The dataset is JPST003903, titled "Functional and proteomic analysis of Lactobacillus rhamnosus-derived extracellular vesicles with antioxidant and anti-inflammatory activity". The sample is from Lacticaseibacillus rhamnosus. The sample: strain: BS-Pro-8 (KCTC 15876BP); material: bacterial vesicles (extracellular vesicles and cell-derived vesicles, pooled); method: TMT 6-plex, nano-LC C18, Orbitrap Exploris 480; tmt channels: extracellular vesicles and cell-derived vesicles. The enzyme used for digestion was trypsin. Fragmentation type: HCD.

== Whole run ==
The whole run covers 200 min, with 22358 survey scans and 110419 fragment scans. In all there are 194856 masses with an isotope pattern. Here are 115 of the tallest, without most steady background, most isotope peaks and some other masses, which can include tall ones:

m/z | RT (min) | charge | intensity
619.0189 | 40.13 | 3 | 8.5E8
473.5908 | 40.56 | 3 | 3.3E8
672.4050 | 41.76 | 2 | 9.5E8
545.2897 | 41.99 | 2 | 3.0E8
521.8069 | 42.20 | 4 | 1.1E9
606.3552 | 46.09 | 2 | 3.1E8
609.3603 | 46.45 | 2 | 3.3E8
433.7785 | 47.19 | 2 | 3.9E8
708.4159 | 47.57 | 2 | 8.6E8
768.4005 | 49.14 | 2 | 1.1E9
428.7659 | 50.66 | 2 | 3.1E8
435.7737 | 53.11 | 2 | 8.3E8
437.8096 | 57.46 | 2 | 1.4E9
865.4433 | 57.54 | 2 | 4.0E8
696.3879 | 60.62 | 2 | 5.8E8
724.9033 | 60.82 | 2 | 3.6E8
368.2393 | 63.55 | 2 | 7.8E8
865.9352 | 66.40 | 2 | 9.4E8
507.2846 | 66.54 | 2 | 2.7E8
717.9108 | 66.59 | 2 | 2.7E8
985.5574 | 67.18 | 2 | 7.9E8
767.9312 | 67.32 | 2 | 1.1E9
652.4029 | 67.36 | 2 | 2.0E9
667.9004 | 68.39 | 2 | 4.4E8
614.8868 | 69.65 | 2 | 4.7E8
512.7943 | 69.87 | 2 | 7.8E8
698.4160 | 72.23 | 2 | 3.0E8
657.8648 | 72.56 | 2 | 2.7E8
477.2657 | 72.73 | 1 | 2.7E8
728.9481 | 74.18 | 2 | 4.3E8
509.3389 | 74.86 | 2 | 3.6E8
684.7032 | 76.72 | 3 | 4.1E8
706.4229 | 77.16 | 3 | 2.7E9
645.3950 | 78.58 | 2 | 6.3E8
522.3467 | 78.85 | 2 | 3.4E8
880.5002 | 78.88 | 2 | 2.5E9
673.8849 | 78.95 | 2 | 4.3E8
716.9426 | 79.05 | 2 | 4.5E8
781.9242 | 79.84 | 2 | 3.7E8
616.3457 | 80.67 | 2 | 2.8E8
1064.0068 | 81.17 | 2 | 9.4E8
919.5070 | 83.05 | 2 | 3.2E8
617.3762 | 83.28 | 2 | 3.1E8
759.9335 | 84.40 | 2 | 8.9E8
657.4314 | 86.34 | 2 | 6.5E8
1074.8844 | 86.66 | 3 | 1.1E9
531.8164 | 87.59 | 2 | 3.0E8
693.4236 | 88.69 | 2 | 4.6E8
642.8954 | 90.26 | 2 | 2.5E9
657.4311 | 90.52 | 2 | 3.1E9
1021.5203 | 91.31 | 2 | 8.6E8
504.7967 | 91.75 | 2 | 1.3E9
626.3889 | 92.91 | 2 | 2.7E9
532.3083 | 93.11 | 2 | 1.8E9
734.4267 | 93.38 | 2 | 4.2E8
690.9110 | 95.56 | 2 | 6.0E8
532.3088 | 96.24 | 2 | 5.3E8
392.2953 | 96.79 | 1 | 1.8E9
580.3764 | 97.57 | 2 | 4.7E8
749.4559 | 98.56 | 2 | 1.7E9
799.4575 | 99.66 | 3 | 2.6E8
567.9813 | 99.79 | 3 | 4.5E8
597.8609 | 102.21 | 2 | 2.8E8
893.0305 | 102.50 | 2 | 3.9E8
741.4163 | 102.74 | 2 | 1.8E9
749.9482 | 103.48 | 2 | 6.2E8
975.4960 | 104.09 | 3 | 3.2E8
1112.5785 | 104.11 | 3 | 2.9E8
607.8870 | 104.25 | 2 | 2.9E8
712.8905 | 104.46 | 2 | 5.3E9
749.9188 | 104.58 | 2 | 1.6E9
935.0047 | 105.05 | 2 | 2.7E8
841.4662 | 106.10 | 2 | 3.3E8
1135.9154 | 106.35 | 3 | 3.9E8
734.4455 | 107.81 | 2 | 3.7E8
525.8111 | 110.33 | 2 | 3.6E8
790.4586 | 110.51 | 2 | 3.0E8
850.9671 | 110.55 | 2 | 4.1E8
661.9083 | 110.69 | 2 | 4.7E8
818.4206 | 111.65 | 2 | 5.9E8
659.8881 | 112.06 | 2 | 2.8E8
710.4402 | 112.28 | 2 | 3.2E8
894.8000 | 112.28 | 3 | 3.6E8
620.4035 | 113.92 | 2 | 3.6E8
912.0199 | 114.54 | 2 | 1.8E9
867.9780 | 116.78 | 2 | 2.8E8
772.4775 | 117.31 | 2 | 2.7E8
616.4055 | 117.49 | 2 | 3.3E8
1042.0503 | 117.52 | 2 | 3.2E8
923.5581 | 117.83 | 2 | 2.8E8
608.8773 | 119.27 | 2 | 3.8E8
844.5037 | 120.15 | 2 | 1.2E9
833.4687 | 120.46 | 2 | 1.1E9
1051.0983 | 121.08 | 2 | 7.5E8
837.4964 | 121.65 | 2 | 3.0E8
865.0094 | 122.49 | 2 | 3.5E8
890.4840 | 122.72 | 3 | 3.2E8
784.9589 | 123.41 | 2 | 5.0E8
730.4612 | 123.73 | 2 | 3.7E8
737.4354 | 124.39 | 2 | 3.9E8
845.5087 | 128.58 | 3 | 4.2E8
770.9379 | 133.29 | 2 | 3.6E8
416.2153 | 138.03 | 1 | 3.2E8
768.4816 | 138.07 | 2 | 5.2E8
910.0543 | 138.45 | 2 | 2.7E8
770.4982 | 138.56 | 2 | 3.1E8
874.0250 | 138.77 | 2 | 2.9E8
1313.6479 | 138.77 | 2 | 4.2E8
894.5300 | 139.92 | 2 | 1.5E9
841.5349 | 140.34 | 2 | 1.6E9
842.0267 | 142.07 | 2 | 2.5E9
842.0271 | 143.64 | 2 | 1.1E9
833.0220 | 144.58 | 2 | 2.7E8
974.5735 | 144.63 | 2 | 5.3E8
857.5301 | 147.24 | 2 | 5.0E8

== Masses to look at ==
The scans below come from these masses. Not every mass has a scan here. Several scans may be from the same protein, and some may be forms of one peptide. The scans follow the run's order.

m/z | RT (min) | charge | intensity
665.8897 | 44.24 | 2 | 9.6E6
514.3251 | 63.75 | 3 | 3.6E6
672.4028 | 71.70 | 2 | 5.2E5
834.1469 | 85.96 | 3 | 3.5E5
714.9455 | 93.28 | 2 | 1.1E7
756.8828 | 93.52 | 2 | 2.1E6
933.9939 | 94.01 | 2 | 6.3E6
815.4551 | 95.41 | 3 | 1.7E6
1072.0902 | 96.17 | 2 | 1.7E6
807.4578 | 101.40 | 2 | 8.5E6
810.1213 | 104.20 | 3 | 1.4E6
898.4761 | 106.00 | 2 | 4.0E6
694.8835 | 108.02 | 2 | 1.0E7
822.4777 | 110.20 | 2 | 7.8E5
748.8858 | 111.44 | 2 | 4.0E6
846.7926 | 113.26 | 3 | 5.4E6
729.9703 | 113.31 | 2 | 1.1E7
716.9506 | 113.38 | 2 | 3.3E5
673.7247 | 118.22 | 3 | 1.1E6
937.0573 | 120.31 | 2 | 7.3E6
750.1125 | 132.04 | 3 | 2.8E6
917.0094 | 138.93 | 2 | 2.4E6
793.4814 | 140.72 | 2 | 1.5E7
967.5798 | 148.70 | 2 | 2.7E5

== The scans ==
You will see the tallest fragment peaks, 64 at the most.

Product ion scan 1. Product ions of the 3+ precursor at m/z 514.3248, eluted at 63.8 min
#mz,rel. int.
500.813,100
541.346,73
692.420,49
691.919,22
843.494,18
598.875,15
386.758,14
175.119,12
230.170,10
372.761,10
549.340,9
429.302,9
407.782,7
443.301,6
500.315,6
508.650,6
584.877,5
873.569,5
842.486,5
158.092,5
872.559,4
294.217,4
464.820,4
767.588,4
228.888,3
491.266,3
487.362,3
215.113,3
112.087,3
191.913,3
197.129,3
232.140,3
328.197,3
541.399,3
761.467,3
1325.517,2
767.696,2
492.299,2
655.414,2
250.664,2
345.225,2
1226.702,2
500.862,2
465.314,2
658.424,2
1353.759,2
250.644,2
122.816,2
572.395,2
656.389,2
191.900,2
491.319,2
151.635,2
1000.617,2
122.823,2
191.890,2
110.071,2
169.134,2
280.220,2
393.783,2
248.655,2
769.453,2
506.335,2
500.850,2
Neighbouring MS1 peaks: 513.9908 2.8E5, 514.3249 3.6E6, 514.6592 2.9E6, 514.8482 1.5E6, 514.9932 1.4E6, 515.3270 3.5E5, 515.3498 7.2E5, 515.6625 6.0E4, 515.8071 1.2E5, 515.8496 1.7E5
Explained peaks: 175.12 [y1], 232.14 [y2], 345.23 [y3], 541.35 [y5], 769.45 [y7], 294.22 [b1 2+], 386.76 [b3 2+], 443.30 [b4 2+], 1000.62 [b5], 500.81 [b5 2+], 549.34 [b6 2+], 598.88 [b7 2+], 655.41 [b8 2+], 158.09 [y1-NH3], 215.11 [y2-NH3], 328.20 [y3-NH3], 492.30 [b5-NH3 2+], 508.65 [precursor-NH3 3+], 169.13 [int PV-CO], 197.13 [int PV], 112.09 [imm(R-NH3)], 230.17 [intact tag]
Plausible peptides:
1) [+229.1629]-K[+229.1629]GQIDPVIGR: secure, 99%
Source protein: ATP-dependent Clp protease ATP-binding subunit (BWR10_08640, A0AAX0K2U1)

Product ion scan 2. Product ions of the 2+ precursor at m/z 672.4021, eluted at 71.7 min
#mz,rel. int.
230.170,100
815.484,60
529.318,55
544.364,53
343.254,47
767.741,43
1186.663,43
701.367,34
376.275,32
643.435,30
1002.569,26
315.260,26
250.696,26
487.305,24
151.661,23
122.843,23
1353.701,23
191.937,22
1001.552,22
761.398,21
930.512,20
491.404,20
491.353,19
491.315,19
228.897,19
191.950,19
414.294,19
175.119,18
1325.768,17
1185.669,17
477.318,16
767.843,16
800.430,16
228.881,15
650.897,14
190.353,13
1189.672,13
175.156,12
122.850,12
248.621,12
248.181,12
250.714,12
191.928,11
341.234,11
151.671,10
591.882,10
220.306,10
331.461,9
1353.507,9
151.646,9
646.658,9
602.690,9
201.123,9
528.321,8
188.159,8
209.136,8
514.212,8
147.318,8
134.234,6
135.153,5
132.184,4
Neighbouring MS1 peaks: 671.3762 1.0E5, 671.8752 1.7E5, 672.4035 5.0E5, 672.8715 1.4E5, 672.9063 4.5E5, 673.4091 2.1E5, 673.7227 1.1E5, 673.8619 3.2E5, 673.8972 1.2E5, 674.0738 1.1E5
Explained peaks: 376.28 [y1], 544.36 [y3], 643.44 [y4], 815.48 [y6], 930.51 [y7], 1001.55 [y8], 343.25 [b1], 414.29 [b2], 529.32 [b3], 701.37 [b5], 800.43 [b6], 315.26 [a1], 230.17 [intact tag]
Plausible peptides:
1) [+229.1629]-IAN[+0.9840]GDVPAK[+229.1629]: secure, 99%
Source protein: ATP-dependent Clp protease ATP-binding subunit (BWR10_08640, A0AAX0K2U1)

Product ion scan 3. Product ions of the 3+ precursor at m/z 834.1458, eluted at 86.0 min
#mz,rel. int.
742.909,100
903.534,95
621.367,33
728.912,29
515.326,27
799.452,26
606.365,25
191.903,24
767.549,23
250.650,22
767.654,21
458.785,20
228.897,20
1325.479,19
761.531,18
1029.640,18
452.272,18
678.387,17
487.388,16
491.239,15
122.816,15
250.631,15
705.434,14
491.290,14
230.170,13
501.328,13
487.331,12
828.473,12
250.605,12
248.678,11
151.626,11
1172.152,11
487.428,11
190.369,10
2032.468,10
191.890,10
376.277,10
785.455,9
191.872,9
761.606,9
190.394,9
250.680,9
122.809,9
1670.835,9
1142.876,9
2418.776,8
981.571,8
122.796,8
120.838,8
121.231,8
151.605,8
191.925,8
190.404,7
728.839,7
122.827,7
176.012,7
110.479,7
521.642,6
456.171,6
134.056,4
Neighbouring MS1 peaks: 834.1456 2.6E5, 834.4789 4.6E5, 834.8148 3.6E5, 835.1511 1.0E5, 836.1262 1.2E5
Explained peaks: 376.28 [y1], 606.37 [y3], 705.43 [y4], 903.53 [y6], 452.27 [y6 2+], 458.79 [b4 2+], 1029.64 [b5], 515.33 [b5 2+], 621.37 [b7 2+], 678.39 [b8 2+], 742.91 [b9 2+], 799.45 [b10 2+], 828.47 [precursor-NH3 3+], 456.17 [int PDNE], 230.17 [intact tag]
Plausible peptides:
1) [+229.1629]-K[+229.1629]QSNLPDNEIPTVTEK[+229.1629]: secure, 99%
Source protein: ATP-dependent Clp protease ATP-binding subunit (BWR10_08640, A0AAX0K2U1)

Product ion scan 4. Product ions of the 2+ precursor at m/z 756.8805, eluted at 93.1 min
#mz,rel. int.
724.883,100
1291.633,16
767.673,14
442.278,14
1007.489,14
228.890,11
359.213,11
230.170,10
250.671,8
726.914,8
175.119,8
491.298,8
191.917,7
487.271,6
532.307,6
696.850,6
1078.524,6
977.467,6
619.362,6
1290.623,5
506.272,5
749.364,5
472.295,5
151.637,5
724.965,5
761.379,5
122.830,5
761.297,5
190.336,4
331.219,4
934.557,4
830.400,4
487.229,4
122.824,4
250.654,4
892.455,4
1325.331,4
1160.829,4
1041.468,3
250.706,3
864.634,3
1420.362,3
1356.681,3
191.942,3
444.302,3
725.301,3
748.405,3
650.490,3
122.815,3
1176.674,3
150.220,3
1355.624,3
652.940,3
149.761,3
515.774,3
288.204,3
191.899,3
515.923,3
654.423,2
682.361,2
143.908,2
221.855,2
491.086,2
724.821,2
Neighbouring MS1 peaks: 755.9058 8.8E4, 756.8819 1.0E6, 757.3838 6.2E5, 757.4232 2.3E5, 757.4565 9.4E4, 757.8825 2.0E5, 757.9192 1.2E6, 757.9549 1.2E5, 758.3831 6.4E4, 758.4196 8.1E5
Explained peaks: 175.12 [y1], 288.20 [y2], 506.27 [y4], 1041.47 [y9], 359.21 [b1], 472.30 [b2], 619.36 [b3], 892.46 [b6], 1007.49 [b7], 1078.52 [b8], 442.28 [y4-CH4SO], 830.40 [y8-CH4SO], 977.47 [y9-CH4SO], 331.22 [a1], 444.30 [a2], 724.88 [precursor-CH4SO 2+], 230.17 [intact tag]
Plausible peptides:
1) [+229.1629]-ELFGSEDAM[+15.9949]IR: secure, 99%
Source protein: ATP-dependent Clp protease ATP-binding subunit (BWR10_08640, A0AAX0K2U1)

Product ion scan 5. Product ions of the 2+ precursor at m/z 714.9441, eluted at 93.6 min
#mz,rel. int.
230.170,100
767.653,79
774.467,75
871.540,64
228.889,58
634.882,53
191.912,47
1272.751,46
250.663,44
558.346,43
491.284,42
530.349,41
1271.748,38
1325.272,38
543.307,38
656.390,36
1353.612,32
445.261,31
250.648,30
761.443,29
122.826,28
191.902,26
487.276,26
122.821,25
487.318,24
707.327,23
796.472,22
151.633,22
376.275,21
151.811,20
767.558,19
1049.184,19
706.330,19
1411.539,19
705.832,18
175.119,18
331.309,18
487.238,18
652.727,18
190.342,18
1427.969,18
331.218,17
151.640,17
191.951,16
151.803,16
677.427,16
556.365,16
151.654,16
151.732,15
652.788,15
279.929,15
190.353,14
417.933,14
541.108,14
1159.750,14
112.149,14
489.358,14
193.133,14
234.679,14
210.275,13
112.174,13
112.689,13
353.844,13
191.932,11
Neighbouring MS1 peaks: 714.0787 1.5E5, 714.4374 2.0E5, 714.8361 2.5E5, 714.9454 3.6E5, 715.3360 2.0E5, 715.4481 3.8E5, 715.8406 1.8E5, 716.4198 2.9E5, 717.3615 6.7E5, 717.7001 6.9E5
Explained peaks: 376.28 [y1], 489.36 [y2], 871.54 [y6], 331.22 [b1], 445.26 [b2], 558.35 [b3], 530.35 [a3], 230.17 [intact tag]
Plausible peptides:
1) [+229.1629]-TNIPVGELK[+229.1629]: uncertain, 55%
Source protein: ATP-dependent Clp protease ATP-binding subunit (BWR10_08640, A0AAX0K2U1), if the peptide is right

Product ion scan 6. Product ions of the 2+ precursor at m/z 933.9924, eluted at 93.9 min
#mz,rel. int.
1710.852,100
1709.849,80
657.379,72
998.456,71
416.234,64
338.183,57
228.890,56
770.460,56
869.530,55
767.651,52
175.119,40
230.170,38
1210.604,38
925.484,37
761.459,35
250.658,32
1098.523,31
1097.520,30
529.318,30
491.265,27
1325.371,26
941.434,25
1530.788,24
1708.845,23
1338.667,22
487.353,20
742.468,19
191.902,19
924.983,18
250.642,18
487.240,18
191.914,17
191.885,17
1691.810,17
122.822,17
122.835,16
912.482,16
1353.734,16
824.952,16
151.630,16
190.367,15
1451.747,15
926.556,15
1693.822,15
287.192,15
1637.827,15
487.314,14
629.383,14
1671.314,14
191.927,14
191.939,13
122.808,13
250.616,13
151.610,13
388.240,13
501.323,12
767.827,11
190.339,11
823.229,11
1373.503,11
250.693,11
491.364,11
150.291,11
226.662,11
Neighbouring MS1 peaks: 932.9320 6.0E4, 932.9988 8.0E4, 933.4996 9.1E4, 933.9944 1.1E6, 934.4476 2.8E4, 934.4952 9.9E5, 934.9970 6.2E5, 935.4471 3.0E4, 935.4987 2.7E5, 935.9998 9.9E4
Explained peaks: 175.12 [y1], 338.18 [y2], 941.43 [y8], 998.46 [y9], 1097.52 [y10], 1210.60 [y11], 1338.67 [y12], 1451.75 [y13], 287.19 [b1], 416.23 [b2], 529.32 [b3], 657.38 [b4], 770.46 [b5], 869.53 [b6], 926.56 [b7], 388.24 [a2], 501.32 [a3], 629.38 [a4], 742.47 [a5], 924.98 [precursor-H2O 2+], 925.48 [precursor-NH3 2+], 230.17 [intact tag], 1098.52 [y10 13C]
Plausible peptides:
1) [+229.1629]-GELQLVGATTSNEYR: secure, 99%
Source protein: ATP-dependent Clp protease ATP-binding subunit (BWR10_08640, A0AAX0K2U1)

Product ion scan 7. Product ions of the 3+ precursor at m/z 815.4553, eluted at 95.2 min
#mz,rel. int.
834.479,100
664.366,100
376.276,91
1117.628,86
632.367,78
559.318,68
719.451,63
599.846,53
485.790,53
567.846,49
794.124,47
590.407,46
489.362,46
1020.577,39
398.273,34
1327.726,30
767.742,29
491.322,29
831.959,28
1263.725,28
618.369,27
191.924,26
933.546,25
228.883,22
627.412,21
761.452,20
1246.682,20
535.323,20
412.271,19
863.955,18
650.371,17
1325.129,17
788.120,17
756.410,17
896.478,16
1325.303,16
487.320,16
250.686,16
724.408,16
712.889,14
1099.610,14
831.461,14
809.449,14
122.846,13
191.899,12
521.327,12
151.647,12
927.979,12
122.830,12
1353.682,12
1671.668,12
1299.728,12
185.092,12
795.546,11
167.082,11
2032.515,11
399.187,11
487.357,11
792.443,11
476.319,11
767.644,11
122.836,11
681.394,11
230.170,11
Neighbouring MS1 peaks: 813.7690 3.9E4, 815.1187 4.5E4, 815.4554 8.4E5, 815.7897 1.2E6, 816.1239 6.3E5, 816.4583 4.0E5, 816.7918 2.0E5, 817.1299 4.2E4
Explained peaks: 376.28 [y1], 489.36 [y2], 590.41 [y3], 719.45 [y4], 834.48 [y5], 933.55 [y6], 1020.58 [y7], 1117.63 [y8], 559.32 [y8 2+], 1246.68 [y9], 627.41 [b3], 412.27 [b5 2+], 485.79 [b6 2+], 535.32 [b7 2+], 599.85 [b8 2+], 1327.73 [b9], 664.37 [b9 2+], 712.89 [b10 2+], 756.41 [b11 2+], 927.98 [b14 2+], 1099.61 [y8-H2O], 1263.73 [b9-CH4SO], 1299.73 [a9], 794.12 [precursor-CH4SO 3+], 809.45 [precursor-H2O 3+], 167.08 [int PS-H2O], 185.09 [int PS], 399.19 [int PSVD], 230.17 [intact tag]
Plausible peptides:
1) [+229.1629]-RLQPVM[+15.9949]VEEPSVDETIK[+229.1629]: secure, 99%
Source protein: ATP-dependent Clp protease ATP-binding subunit (BWR10_08640, A0AAX0K2U1)

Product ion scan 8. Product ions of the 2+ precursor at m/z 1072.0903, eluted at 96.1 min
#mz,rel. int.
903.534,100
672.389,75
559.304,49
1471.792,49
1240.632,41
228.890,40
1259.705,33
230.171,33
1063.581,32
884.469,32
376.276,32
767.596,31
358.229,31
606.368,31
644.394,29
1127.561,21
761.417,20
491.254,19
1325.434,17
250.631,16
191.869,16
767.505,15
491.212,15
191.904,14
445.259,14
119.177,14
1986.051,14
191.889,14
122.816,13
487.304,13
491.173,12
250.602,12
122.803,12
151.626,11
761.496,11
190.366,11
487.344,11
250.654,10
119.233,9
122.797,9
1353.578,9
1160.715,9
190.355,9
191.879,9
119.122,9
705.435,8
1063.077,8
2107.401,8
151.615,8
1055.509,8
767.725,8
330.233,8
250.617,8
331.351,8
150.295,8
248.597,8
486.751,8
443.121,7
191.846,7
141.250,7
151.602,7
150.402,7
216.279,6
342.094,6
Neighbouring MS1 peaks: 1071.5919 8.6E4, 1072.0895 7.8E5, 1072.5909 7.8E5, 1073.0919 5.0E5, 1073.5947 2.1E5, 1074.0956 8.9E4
Compared with scan 3, this peptide measures about 357.25 Da lighter. Shared peaks include that scan's y1, y3, y4 and y6. Shifted by that mass: that scan's b5 to 672.39 (b4 here).
Explained peaks: 376.28 [y1], 606.37 [y3], 705.44 [y4], 903.53 [y6], 1259.71 [y9], 1471.79 [y11], 358.23 [b1], 445.26 [b2], 559.30 [b3], 672.39 [b4], 884.47 [b6], 1127.56 [b8], 1240.63 [b9], 487.30 [y2-H2O], 330.23 [a1], 644.39 [a4], 1063.08 [precursor-H2O 2+], 1063.58 [precursor-NH3 2+], 230.17 [intact tag]
Plausible peptides:
1) [+229.1629]-QSNLPDNEIPTVTEK[+229.1629]: secure, 99%
Source protein: ATP-dependent Clp protease ATP-binding subunit (BWR10_08640, A0AAX0K2U1)

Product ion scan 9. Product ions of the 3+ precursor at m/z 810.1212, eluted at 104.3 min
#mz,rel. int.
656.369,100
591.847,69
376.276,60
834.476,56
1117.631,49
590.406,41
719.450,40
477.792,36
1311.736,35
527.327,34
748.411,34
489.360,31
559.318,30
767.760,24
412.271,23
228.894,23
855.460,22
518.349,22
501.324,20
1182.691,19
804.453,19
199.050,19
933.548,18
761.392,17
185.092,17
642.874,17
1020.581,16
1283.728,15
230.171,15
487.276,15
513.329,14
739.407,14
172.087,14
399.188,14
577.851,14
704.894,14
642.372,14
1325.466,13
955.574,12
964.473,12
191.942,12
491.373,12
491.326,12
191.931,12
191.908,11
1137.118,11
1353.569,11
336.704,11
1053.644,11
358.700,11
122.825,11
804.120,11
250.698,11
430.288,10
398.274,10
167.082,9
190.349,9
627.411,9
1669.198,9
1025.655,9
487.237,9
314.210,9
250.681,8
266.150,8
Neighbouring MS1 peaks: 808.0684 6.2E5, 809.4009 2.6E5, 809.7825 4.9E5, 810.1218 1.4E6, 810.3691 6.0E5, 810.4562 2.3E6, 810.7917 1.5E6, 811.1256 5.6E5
Relative to scan 7, the neutral mass is about 16.00 Da lighter. The peaks in common include that scan's y2, y3, y4, y5, y6, y7, y8 and y8 2+. Shifted by that mass, divided by the ion's charge: that scan's b6 2+ to 477.79, b7 2+ to 527.33, b8 2+ to 591.85, b9 to 1311.74, b9 2+ to 656.37.
Explained peaks: 376.28 [y1], 489.36 [y2], 590.41 [y3], 719.45 [y4], 834.48 [y5], 933.55 [y6], 1020.58 [y7], 1117.63 [y8], 559.32 [y8 2+], 627.41 [b3], 314.21 [b3 2+], 412.27 [b5 2+], 477.79 [b6 2+], 1053.64 [b7], 527.33 [b7 2+], 1182.69 [b8], 591.85 [b8 2+], 1311.74 [b9], 656.37 [b9 2+], 704.89 [b10 2+], 748.41 [b11 2+], 855.46 [b13 2+], 739.41 [b11-H2O 2+], 1025.66 [a7], 1283.73 [a9], 804.12 [precursor-H2O 3+], 804.45 [precursor-NH3 3+], 167.08 [int PS-H2O], 185.09 [int PS], 399.19 [int PSVD], 230.17 [intact tag]
Plausible peptides:
1) [+229.1629]-RLQPVMVEEPSVDETIK[+229.1629]: secure, 99%
Source protein: ATP-dependent Clp protease ATP-binding subunit (BWR10_08640, A0AAX0K2U1)

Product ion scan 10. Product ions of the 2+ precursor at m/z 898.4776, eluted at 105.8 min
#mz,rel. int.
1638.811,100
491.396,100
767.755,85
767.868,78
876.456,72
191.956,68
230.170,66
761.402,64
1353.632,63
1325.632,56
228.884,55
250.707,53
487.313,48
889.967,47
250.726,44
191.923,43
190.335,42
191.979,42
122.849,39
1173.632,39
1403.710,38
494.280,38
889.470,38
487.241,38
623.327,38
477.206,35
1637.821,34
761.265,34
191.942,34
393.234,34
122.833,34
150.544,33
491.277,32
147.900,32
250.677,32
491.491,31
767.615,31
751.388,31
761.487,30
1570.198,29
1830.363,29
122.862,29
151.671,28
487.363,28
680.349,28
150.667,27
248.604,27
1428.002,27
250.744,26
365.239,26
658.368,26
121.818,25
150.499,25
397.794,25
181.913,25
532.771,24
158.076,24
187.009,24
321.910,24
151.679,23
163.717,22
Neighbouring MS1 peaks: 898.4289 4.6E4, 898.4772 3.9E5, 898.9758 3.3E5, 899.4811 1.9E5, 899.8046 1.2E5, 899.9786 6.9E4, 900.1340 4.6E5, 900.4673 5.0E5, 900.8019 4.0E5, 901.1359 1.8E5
Explained peaks: 1173.63 [y12], 1403.71 [y14], 393.23 [b1], 494.28 [b2], 623.33 [b3], 680.35 [b4], 751.39 [b5], 365.24 [a1], 889.47 [precursor-H2O 2+], 889.97 [precursor-NH3 2+], 230.17 [intact tag]
Plausible peptides:
1) [+229.1629]-YTEGAIEAAATLSNR: probable, 90%
Source protein: ATP-dependent Clp protease ATP-binding subunit (BWR10_08640, A0AAX0K2U1)

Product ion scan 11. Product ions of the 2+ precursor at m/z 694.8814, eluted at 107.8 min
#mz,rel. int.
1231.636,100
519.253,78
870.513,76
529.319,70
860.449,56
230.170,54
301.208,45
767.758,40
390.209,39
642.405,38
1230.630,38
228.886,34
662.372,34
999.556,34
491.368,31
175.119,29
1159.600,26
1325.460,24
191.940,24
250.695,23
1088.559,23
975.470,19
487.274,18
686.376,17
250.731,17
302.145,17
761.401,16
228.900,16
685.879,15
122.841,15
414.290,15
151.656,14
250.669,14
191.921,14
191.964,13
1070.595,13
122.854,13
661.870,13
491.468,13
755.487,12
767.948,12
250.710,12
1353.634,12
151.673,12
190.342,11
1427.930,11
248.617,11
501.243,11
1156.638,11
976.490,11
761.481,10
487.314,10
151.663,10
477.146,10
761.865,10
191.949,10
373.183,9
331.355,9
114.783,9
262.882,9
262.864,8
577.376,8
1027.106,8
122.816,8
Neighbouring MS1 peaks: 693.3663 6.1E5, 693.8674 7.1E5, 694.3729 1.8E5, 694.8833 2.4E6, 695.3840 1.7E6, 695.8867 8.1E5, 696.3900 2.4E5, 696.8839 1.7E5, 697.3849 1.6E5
Explained peaks: 175.12 [y1], 390.21 [y4], 519.25 [y5], 860.45 [y8], 975.47 [y9], 1088.56 [y10], 301.21 [b1], 414.29 [b2], 529.32 [b3], 642.41 [b4], 755.49 [b5], 870.51 [b6], 999.56 [b7], 1070.60 [b8], 302.15 [y3-NH3], 373.18 [y4-NH3], 501.24 [y5-H2O], 685.88 [precursor-H2O 2+], 686.38 [precursor-NH3 2+], 230.17 [intact tag]
Plausible peptides:
1) [+229.1629]-AIDLLDEAGSR: secure, 99%
Source protein: ATP-dependent Clp protease ATP-binding subunit (BWR10_08640, A0AAX0K2U1)

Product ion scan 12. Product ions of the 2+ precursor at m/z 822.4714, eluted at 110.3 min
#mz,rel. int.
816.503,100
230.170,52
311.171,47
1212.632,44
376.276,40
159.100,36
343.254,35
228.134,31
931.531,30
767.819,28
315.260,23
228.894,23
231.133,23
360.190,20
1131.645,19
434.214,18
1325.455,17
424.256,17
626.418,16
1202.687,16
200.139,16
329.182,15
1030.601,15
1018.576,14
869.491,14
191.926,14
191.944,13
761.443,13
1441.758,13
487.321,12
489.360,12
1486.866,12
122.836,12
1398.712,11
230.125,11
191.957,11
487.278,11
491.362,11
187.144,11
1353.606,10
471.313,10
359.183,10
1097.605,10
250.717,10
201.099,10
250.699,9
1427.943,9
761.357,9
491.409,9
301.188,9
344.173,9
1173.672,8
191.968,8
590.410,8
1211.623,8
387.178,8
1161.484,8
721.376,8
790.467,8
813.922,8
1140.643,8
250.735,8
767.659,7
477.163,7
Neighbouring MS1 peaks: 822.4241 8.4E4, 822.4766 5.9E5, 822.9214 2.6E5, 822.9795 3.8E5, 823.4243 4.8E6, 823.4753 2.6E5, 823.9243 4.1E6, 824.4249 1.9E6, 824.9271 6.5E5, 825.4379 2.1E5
Explained peaks: 376.28 [y1], 489.36 [y2], 590.41 [y3], 816.50 [y5], 931.53 [y6], 1030.60 [y7], 1131.65 [y8], 1202.69 [y9], 228.13 [b2], 329.18 [b3], 311.17 [b3-H2O], 424.26 [b4-H2O], 200.14 [a2], 301.19 [a3], 230.17 [intact tag]
Plausible peptides:
1) NLTIATVDPETIK[+229.1629]: secure, 99%
Source protein: ATP-dependent Clp protease ATP-binding subunit (BWR10_08640, A0AAX0K2U1)

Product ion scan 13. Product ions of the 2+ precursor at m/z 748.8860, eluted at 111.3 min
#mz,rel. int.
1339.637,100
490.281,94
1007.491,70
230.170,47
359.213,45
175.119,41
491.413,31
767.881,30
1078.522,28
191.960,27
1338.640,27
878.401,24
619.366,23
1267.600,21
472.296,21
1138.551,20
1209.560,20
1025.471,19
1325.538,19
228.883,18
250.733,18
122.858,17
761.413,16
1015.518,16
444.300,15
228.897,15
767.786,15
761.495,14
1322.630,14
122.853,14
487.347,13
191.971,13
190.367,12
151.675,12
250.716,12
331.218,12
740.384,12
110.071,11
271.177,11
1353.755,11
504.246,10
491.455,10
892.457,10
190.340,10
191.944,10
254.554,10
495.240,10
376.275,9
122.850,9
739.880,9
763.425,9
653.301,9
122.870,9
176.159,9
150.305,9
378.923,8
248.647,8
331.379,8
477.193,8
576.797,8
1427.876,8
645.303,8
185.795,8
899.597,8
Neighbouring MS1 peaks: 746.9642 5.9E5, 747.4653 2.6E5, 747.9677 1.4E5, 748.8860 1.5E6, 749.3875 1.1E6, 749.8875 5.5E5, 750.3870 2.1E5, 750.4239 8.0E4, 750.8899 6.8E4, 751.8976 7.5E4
Against scan 4, this peptide measures about 15.99 Da lighter. The peaks in common include scan 4's b1, b2, b3, b6, b7, b8 and y1. Shifted by that mass: scan 4's y4 to 490.28, y9 to 1025.47.
Explained peaks: 175.12 [y1], 490.28 [y4], 878.40 [y8], 1025.47 [y9], 1138.55 [y10], 359.21 [b1], 472.30 [b2], 619.37 [b3], 763.43 [b5], 892.46 [b6], 1007.49 [b7], 1078.52 [b8], 1209.56 [b9], 1322.63 [b10], 271.18 [y2-NH3], 331.22 [a1], 444.30 [a2], 739.88 [precursor-H2O 2+], 230.17 [intact tag], 740.38 [precursor-H2O 2+ 13C]
Plausible peptides:
1) [+229.1629]-ELFGSEDAMIR: secure, 99%
Source protein: ATP-dependent Clp protease ATP-binding subunit (BWR10_08640, A0AAX0K2U1)

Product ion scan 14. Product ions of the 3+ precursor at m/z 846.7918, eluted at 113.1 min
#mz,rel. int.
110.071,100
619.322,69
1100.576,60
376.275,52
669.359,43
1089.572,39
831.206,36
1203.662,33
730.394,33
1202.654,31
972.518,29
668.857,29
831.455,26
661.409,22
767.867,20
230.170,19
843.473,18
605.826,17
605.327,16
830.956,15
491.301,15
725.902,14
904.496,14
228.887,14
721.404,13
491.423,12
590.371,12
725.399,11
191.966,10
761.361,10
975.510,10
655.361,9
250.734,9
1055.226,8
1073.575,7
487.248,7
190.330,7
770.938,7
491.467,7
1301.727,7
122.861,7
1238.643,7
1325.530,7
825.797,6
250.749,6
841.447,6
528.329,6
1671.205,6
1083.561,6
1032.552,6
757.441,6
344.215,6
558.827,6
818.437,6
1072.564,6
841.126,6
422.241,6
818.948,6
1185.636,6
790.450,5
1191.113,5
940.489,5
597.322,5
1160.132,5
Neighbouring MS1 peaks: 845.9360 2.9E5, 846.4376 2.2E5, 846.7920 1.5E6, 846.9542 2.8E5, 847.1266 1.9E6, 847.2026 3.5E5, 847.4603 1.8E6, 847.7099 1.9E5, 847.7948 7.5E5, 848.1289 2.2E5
Explained peaks: 376.28 [y1], 491.30 [y2], 590.37 [y3], 661.41 [y4], 790.45 [y5], 904.50 [y6], 1032.55 [y7], 1089.57 [y8], 1202.65 [y9], 1301.73 [y10], 344.22 [b1], 528.33 [b3], 730.39 [b5], 843.47 [b6], 972.52 [b7], 1100.58 [b8], 619.32 [b9 2+], 668.86 [b10 2+], 725.40 [b11 2+], 1185.64 [y9-NH3], 1083.56 [b8-NH3], 110.07 [imm(H)], 230.17 [intact tag], 669.36 [b10 2+ 13C], 725.90 [b11 2+ 13C], 1203.66 [y9 13C]
Plausible peptides:
1) [+229.1629]-NLASDLEQHVIGQNEAVDK[+229.1629]: secure, 99%
Source protein: ATP-dependent Clp protease ATP-binding subunit (BWR10_08640, A0AAX0K2U1)

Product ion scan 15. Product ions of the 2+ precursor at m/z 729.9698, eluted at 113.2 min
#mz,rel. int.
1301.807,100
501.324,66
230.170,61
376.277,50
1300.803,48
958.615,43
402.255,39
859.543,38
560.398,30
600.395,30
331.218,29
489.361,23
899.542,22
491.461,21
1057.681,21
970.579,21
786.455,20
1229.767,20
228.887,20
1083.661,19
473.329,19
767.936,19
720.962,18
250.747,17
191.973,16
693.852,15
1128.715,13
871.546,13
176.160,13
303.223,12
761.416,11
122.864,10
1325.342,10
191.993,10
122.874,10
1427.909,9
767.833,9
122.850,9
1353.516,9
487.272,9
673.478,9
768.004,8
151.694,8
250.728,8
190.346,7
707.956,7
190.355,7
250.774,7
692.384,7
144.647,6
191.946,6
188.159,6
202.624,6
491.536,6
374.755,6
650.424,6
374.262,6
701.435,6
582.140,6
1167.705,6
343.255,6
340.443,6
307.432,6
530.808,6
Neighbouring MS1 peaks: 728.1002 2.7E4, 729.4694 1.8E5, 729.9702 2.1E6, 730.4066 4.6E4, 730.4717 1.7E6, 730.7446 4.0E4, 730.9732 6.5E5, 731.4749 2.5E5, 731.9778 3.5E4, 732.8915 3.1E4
Explained peaks: 376.28 [y1], 489.36 [y2], 560.40 [y3], 673.48 [y4], 859.54 [y6], 958.62 [y7], 1057.68 [y8], 1128.72 [y9], 331.22 [b1], 402.26 [b2], 501.32 [b3], 600.40 [b4], 786.46 [b6], 899.54 [b7], 970.58 [b8], 1083.66 [b9], 303.22 [a1], 374.26 [a2], 473.33 [a3], 871.55 [a7], 720.96 [precursor-H2O 2+], 230.17 [intact tag]
Plausible peptides:
1) [+229.1629]-TAVVEGLALK[+229.1629]: secure, 99%
Source protein: ATP-dependent Clp protease ATP-binding subunit (BWR10_08640, A0AAX0K2U1)

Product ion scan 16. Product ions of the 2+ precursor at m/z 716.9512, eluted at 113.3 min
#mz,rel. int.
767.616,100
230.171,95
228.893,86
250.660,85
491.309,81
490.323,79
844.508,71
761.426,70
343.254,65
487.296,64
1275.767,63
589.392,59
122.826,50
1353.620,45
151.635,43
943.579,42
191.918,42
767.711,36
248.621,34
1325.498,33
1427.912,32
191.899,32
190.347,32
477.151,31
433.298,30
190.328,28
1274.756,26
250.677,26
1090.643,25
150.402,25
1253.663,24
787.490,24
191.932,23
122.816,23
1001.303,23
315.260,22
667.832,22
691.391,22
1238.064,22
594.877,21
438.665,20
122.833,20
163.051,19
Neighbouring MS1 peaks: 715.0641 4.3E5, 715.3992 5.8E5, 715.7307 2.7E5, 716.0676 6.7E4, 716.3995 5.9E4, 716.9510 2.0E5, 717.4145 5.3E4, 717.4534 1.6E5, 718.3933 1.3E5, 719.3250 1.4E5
Explained peaks: 433.30 [y2], 787.49 [y6], 943.58 [y8], 1090.64 [y9], 343.25 [b1], 490.32 [b2], 589.39 [b3], 844.51 [b6], 315.26 [a1], 230.17 [intact tag]
Plausible peptides:
1) [+229.1629]-LFVGPTGVGK[+229.1629]: secure, 99%
Source protein: ATP-dependent Clp protease ATP-binding subunit (BWR10_08640, A0AAX0K2U1)

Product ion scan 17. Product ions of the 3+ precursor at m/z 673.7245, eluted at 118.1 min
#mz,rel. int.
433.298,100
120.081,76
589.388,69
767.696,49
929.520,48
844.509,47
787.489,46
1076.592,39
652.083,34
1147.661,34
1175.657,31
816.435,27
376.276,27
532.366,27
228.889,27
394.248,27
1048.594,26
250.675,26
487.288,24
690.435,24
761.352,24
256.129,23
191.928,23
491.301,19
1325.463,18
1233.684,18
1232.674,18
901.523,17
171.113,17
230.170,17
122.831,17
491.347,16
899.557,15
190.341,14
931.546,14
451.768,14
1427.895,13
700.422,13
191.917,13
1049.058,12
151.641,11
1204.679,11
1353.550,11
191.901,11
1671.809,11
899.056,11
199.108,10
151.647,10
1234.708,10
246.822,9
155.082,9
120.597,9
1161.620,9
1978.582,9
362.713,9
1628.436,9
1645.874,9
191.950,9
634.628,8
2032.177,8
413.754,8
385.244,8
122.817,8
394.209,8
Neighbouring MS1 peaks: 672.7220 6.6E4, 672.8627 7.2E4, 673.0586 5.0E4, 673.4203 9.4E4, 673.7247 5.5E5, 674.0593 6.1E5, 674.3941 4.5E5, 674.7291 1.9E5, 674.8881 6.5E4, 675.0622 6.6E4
Against scan 16, this peptide measures about 586.26 Da heavier. Recurring here: scan 16's y2 and y6. Shifted by that mass: scan 16's b1 to 929.52 (b9 here), b2 to 1076.59 (b10 here), b3 to 1175.66 (b11 here).
Explained peaks: 376.28 [y1], 433.30 [y2], 532.37 [y3], 589.39 [y4], 690.44 [y5], 787.49 [y6], 394.25 [y6 2+], 844.51 [y7], 816.44 [b8], 929.52 [b9], 1076.59 [b10], 1175.66 [b11], 1232.67 [b12], 385.24 [y6-H2O 2+], 413.75 [y7-H2O 2+], 901.52 [a9], 1048.59 [a10], 1147.66 [a11], 1204.68 [a12], 155.08 [int GP], 171.11 [int IG], 199.11 [int PT], 256.13 [int GPT], 120.08 [imm(F)], 230.17 [intact tag], 1233.68 [b12 13C]
Plausible peptides:
1) TGRPIGSFLFVGPTGVGK[+229.1629]: secure, 99%
Source protein: ATP-dependent Clp protease ATP-binding subunit (BWR10_08640, A0AAX0K2U1)

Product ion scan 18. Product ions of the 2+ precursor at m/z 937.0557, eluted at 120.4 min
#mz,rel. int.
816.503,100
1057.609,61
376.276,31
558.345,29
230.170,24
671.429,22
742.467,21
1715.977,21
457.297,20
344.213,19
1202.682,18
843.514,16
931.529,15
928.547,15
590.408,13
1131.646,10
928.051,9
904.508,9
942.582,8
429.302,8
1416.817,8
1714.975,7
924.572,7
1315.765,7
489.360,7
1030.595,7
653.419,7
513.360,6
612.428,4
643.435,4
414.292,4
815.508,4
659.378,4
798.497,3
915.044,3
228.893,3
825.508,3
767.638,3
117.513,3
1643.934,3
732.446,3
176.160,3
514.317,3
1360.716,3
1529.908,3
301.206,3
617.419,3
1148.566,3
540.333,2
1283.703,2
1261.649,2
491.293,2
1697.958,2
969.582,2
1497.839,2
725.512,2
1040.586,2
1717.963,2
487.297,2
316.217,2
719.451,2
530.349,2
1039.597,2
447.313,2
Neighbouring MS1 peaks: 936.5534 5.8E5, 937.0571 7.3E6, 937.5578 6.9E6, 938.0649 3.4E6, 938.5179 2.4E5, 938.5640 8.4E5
Relative to scan 12, this peptide measures about 229.17 Da heavier. Recurring here: scan 12's y1, y2, y3, y5, y6, y7, y8 and y9. Shifted by that mass: that scan's b2 to 457.30, b3 to 558.35.
Explained peaks: 376.28 [y1], 489.36 [y2], 590.41 [y3], 719.45 [y4], 816.50 [y5], 931.53 [y6], 1030.60 [y7], 1131.65 [y8], 1202.68 [y9], 1315.77 [y10], 1416.82 [y11], 1529.91 [y12], 344.21 [b1], 457.30 [b2], 558.35 [b3], 671.43 [b4], 742.47 [b5], 843.51 [b6], 942.58 [b7], 1057.61 [b8], 1283.70 [b10], 1497.84 [b12], 798.50 [y5-H2O], 540.33 [b3-H2O], 653.42 [b4-H2O], 825.51 [b6-H2O], 924.57 [b7-H2O], 1039.60 [b8-H2O], 1040.59 [b8-NH3], 316.22 [a1], 429.30 [a2], 530.35 [a3], 643.44 [a4], 928.05 [precursor-H2O 2+], 928.55 [precursor-NH3 2+], 230.17 [intact tag]
Plausible peptides:
1) [+229.1629]-NLTIATVDPETIK[+229.1629]: secure, 99%
Source protein: ATP-dependent Clp protease ATP-binding subunit (BWR10_08640, A0AAX0K2U1)

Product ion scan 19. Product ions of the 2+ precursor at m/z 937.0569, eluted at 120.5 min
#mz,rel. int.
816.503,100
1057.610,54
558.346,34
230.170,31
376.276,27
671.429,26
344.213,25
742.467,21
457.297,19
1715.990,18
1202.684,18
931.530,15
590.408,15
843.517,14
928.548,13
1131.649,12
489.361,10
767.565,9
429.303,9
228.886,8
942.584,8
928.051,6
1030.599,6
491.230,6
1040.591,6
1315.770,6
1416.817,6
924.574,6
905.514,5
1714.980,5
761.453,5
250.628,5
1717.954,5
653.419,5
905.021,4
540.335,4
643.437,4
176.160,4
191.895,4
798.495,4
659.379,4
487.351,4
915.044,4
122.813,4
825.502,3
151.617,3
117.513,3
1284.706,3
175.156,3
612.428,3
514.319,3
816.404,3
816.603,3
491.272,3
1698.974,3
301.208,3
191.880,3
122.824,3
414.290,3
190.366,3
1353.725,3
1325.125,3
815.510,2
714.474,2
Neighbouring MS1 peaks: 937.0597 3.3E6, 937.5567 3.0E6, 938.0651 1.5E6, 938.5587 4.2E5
The same precursor as scan 18 and at about the same time. The peaks in common include that scan's y3, y5, y6, y7, y8, y9, y10 and y11.
Explained peaks: 376.28 [y1], 489.36 [y2], 590.41 [y3], 816.50 [y5], 931.53 [y6], 1030.60 [y7], 1131.65 [y8], 1202.68 [y9], 1315.77 [y10], 1416.82 [y11], 344.21 [b1], 457.30 [b2], 558.35 [b3], 671.43 [b4], 742.47 [b5], 843.52 [b6], 942.58 [b7], 1057.61 [b8], 798.50 [y5-H2O], 540.34 [b3-H2O], 653.42 [b4-H2O], 825.50 [b6-H2O], 924.57 [b7-H2O], 1040.59 [b8-NH3], 429.30 [a2], 643.44 [a4], 714.47 [a5], 928.05 [precursor-H2O 2+], 928.55 [precursor-NH3 2+], 230.17 [intact tag]
Plausible peptides:
1) [+229.1629]-NLTIATVDPETIK[+229.1629]: secure, 99%
Source protein: ATP-dependent Clp protease ATP-binding subunit (BWR10_08640, A0AAX0K2U1)

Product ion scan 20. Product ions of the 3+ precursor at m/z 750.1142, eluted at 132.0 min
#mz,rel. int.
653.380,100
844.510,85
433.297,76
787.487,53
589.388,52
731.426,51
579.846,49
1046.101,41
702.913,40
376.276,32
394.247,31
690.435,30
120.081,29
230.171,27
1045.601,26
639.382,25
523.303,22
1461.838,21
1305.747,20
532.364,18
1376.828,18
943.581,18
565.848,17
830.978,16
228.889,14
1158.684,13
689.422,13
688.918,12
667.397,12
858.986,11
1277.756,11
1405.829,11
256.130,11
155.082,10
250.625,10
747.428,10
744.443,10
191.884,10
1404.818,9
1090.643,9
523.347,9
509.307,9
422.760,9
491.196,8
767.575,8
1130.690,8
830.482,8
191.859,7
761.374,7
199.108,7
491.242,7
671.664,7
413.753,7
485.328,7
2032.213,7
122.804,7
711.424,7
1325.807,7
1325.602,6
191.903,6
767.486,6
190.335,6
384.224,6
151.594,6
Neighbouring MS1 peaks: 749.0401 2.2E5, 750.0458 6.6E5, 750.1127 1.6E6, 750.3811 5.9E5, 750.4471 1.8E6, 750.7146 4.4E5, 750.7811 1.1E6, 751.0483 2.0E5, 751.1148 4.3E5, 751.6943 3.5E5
Relative to scan 17, the neutral mass is about 229.17 Da heavier. Shared peaks include that scan's y1, y2, y3, y4, y5, y6, y6 2+ and y7. Moved by the same mass: that scan's b8 to 1045.60, b9 to 1158.68, b10 to 1305.75, b11 to 1404.82, b12 to 1461.84.
Explained peaks: 376.28 [y1], 433.30 [y2], 532.36 [y3], 589.39 [y4], 690.44 [y5], 787.49 [y6], 394.25 [y6 2+], 844.51 [y7], 422.76 [y7 2+], 943.58 [y8], 1090.64 [y9], 1045.60 [b8], 523.30 [b8 2+], 1158.68 [b9], 579.85 [b9 2+], 1305.75 [b10], 653.38 [b10 2+], 1404.82 [b11], 702.91 [b11 2+], 1461.84 [b12], 731.43 [b12 2+], 830.48 [b14 2+], 858.99 [b15 2+], 413.75 [y7-H2O 2+], 1130.69 [a9], 1277.76 [a10], 1376.83 [a11], 744.44 [precursor-NH3 3+], 155.08 [int GP], 199.11 [int PT], 256.13 [int GPT], 120.08 [imm(F)], 230.17 [intact tag], 830.98 [b14 2+ 13C], 1405.83 [b11 13C]
Plausible peptides:
1) [+229.1629]-TGRPIGSFLFVGPTGVGK[+229.1629]: secure, 99%
Source protein: ATP-dependent Clp protease ATP-binding subunit (BWR10_08640, A0AAX0K2U1)

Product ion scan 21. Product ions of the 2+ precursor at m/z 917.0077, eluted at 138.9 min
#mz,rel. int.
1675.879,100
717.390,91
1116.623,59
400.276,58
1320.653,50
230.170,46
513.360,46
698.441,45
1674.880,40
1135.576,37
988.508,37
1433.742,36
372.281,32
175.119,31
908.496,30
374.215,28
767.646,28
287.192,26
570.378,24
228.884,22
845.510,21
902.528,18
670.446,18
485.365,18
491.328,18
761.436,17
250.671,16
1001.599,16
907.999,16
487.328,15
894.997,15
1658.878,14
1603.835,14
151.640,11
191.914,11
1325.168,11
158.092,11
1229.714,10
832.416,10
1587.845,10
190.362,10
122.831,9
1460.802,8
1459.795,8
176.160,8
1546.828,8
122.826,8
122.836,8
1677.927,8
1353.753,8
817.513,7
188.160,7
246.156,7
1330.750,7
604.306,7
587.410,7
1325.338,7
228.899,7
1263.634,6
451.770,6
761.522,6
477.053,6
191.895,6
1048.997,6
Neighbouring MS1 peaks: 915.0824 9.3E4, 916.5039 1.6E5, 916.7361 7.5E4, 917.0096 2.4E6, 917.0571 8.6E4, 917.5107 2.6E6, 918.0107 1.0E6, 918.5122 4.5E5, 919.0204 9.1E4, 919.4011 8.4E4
Explained peaks: 175.12 [y1], 246.16 [y2], 374.22 [y3], 604.31 [y5], 717.39 [y6], 832.42 [y7], 988.51 [y9], 1135.58 [y10], 1263.63 [y11], 1320.65 [y12], 1433.74 [y13], 1546.83 [y14], 287.19 [b1], 400.28 [b2], 513.36 [b3], 570.38 [b4], 698.44 [b5], 845.51 [b6], 902.53 [b7], 1001.60 [b8], 1116.62 [b9], 1229.71 [b10], 1330.75 [b11], 1459.80 [b12], 1587.85 [b13], 158.09 [y1-NH3], 372.28 [a2], 485.37 [a3], 670.45 [a5], 817.51 [a6], 908.00 [precursor-H2O 2+], 908.50 [precursor-NH3 2+], 230.17 [intact tag], 1460.80 [b12 13C]
Plausible peptides:
1) [+229.1629]-GLLGQFGVDLTEQAR: secure, 99%
Source protein: ATP-dependent Clp protease ATP-binding subunit (BWR10_08640, A0AAX0K2U1)

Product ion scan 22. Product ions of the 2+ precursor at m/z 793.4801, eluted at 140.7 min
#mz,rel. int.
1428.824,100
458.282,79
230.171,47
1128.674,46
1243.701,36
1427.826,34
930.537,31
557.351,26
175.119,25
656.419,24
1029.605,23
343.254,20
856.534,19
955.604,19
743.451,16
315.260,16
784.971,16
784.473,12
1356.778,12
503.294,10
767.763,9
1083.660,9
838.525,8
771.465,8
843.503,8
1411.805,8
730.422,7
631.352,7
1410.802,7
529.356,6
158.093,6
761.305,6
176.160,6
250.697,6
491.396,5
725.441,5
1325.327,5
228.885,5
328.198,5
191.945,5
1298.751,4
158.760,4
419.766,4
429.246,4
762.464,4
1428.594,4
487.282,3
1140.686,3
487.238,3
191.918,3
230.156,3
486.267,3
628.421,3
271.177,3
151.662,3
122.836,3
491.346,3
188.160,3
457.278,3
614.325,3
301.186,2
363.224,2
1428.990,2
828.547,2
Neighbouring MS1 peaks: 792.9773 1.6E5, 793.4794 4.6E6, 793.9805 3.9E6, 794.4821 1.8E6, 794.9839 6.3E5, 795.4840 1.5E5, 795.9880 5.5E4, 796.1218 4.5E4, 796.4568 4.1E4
Explained peaks: 175.12 [y1], 503.29 [y5], 631.35 [y6], 730.42 [y7], 843.50 [y8], 930.54 [y9], 1029.61 [y10], 1128.67 [y11], 1243.70 [y12], 343.25 [b1], 458.28 [b2], 557.35 [b3], 656.42 [b4], 743.45 [b5], 856.53 [b6], 955.60 [b7], 1083.66 [b8], 1140.69 [b9], 1298.75 [b11], 158.09 [y1-NH3], 271.18 [y2-NH3], 328.20 [y3-NH3], 429.25 [y4-NH3], 486.27 [y5-NH3], 614.33 [y6-NH3], 725.44 [b5-H2O], 838.53 [b6-H2O], 315.26 [a1], 529.36 [a3], 628.42 [a4], 784.47 [precursor-H2O 2+], 784.97 [precursor-NH3 2+], 230.17 [intact tag]
Plausible peptides:
1) [+229.1629]-LDVVSLVQGTGIR: secure, 99%
Source protein: ATP-dependent Clp protease ATP-binding subunit (BWR10_08640, A0AAX0K2U1)

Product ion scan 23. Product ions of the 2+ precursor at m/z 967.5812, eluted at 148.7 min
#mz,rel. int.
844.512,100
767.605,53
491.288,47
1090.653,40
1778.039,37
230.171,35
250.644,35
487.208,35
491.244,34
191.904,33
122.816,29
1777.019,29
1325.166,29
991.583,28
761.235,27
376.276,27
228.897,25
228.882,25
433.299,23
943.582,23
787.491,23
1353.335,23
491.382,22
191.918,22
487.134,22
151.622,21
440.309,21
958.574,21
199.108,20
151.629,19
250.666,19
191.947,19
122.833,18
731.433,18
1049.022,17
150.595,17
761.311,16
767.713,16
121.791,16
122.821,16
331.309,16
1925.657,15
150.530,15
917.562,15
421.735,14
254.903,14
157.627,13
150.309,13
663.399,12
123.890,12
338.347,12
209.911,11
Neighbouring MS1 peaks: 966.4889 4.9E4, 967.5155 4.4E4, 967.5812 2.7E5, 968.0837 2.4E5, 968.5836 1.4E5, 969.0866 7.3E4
Compared with scan 17, this peptide measures about 85.00 Da lighter. The peaks in common include scan 17's y1, y2 and y6. Shifted by that mass: that scan's b8 to 731.43 (b5 here), b9 to 844.51 (b6 here), b10 to 991.58 (b7 here), b11 to 1090.65 (b8 here).
Explained peaks: 376.28 [y1], 433.30 [y2], 787.49 [y6], 943.58 [y8], 440.31 [b2], 731.43 [b5], 844.51 [b6], 991.58 [b7], 1090.65 [b8], 958.57 [precursor-H2O 2+], 230.17 [intact tag]
Plausible peptides:
1) [+229.1629]-PIGSFLFVGPTGVGK[+229.1629]: secure, 99%
Source protein: ATP-dependent Clp protease ATP-binding subunit (BWR10_08640, A0AAX0K2U1)

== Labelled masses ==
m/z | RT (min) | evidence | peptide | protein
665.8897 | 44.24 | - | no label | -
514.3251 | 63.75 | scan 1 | [+229.1629]-K[+229.1629]GQIDPVIGR | ATP-dependent Clp protease ATP-binding subunit (A0AAX0K2U1)
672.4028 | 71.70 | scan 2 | [+229.1629]-IAN[+0.9840]GDVPAK[+229.1629] | ATP-dependent Clp protease ATP-binding subunit (A0AAX0K2U1)
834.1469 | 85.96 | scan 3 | [+229.1629]-K[+229.1629]QSNLPDNEIPTVTEK[+229.1629] | ATP-dependent Clp protease ATP-binding subunit (A0AAX0K2U1)
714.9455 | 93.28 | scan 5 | [+229.1629]-TNIPVGELK[+229.1629] (uncertain) | ATP-dependent Clp protease ATP-binding subunit (A0AAX0K2U1), if the peptide is right
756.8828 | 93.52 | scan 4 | [+229.1629]-ELFGSEDAM[+15.9949]IR | ATP-dependent Clp protease ATP-binding subunit (A0AAX0K2U1)
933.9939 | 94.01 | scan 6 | [+229.1629]-GELQLVGATTSNEYR | ATP-dependent Clp protease ATP-binding subunit (A0AAX0K2U1)
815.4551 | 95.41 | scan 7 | [+229.1629]-RLQPVM[+15.9949]VEEPSVDETIK[+229.1629] | ATP-dependent Clp protease ATP-binding subunit (A0AAX0K2U1)
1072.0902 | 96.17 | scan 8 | [+229.1629]-QSNLPDNEIPTVTEK[+229.1629] | ATP-dependent Clp protease ATP-binding subunit (A0AAX0K2U1)
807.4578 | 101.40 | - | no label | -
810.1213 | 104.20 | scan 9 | [+229.1629]-RLQPVMVEEPSVDETIK[+229.1629] | ATP-dependent Clp protease ATP-binding subunit (A0AAX0K2U1)
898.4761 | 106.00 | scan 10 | [+229.1629]-YTEGAIEAAATLSNR | ATP-dependent Clp protease ATP-binding subunit (A0AAX0K2U1)
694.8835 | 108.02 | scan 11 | [+229.1629]-AIDLLDEAGSR | ATP-dependent Clp protease ATP-binding subunit (A0AAX0K2U1)
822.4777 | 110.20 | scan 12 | NLTIATVDPETIK[+229.1629] | ATP-dependent Clp protease ATP-binding subunit (A0AAX0K2U1)
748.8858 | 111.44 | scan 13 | [+229.1629]-ELFGSEDAMIR | ATP-dependent Clp protease ATP-binding subunit (A0AAX0K2U1)
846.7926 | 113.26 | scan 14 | [+229.1629]-NLASDLEQHVIGQNEAVDK[+229.1629] | ATP-dependent Clp protease ATP-binding subunit (A0AAX0K2U1)
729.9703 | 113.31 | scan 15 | [+229.1629]-TAVVEGLALK[+229.1629] | ATP-dependent Clp protease ATP-binding subunit (A0AAX0K2U1)
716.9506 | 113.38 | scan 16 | [+229.1629]-LFVGPTGVGK[+229.1629] | ATP-dependent Clp protease ATP-binding subunit (A0AAX0K2U1)
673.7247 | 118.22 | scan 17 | TGRPIGSFLFVGPTGVGK[+229.1629] | ATP-dependent Clp protease ATP-binding subunit (A0AAX0K2U1)
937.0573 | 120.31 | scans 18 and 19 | [+229.1629]-NLTIATVDPETIK[+229.1629] | ATP-dependent Clp protease ATP-binding subunit (A0AAX0K2U1)
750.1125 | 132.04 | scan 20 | [+229.1629]-TGRPIGSFLFVGPTGVGK[+229.1629] | ATP-dependent Clp protease ATP-binding subunit (A0AAX0K2U1)
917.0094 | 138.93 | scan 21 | [+229.1629]-GLLGQFGVDLTEQAR | ATP-dependent Clp protease ATP-binding subunit (A0AAX0K2U1)
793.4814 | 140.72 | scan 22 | [+229.1629]-LDVVSLVQGTGIR | ATP-dependent Clp protease ATP-binding subunit (A0AAX0K2U1)
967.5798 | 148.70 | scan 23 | [+229.1629]-PIGSFLFVGPTGVGK[+229.1629] | ATP-dependent Clp protease ATP-binding subunit (A0AAX0K2U1)

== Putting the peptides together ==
- Scans 1, 2, 3, 4, 6, 7, 8, 9, 10, 11, 12, 13, 14, 15, 16, 17, 18, 19, 20, 21, 22 and 23: 17 peptides of ATP-dependent Clp protease ATP-binding subunit (BWR10_08640, A0AAX0K2U1). These scans cover residues 58-82, 112-130, 139-151, 204-218, 229-245, 262-276, 287-297, 299-311, 349-364, 391-409, 424-441 and 451-461 of its 699 residues. Scan 5 may belong here too.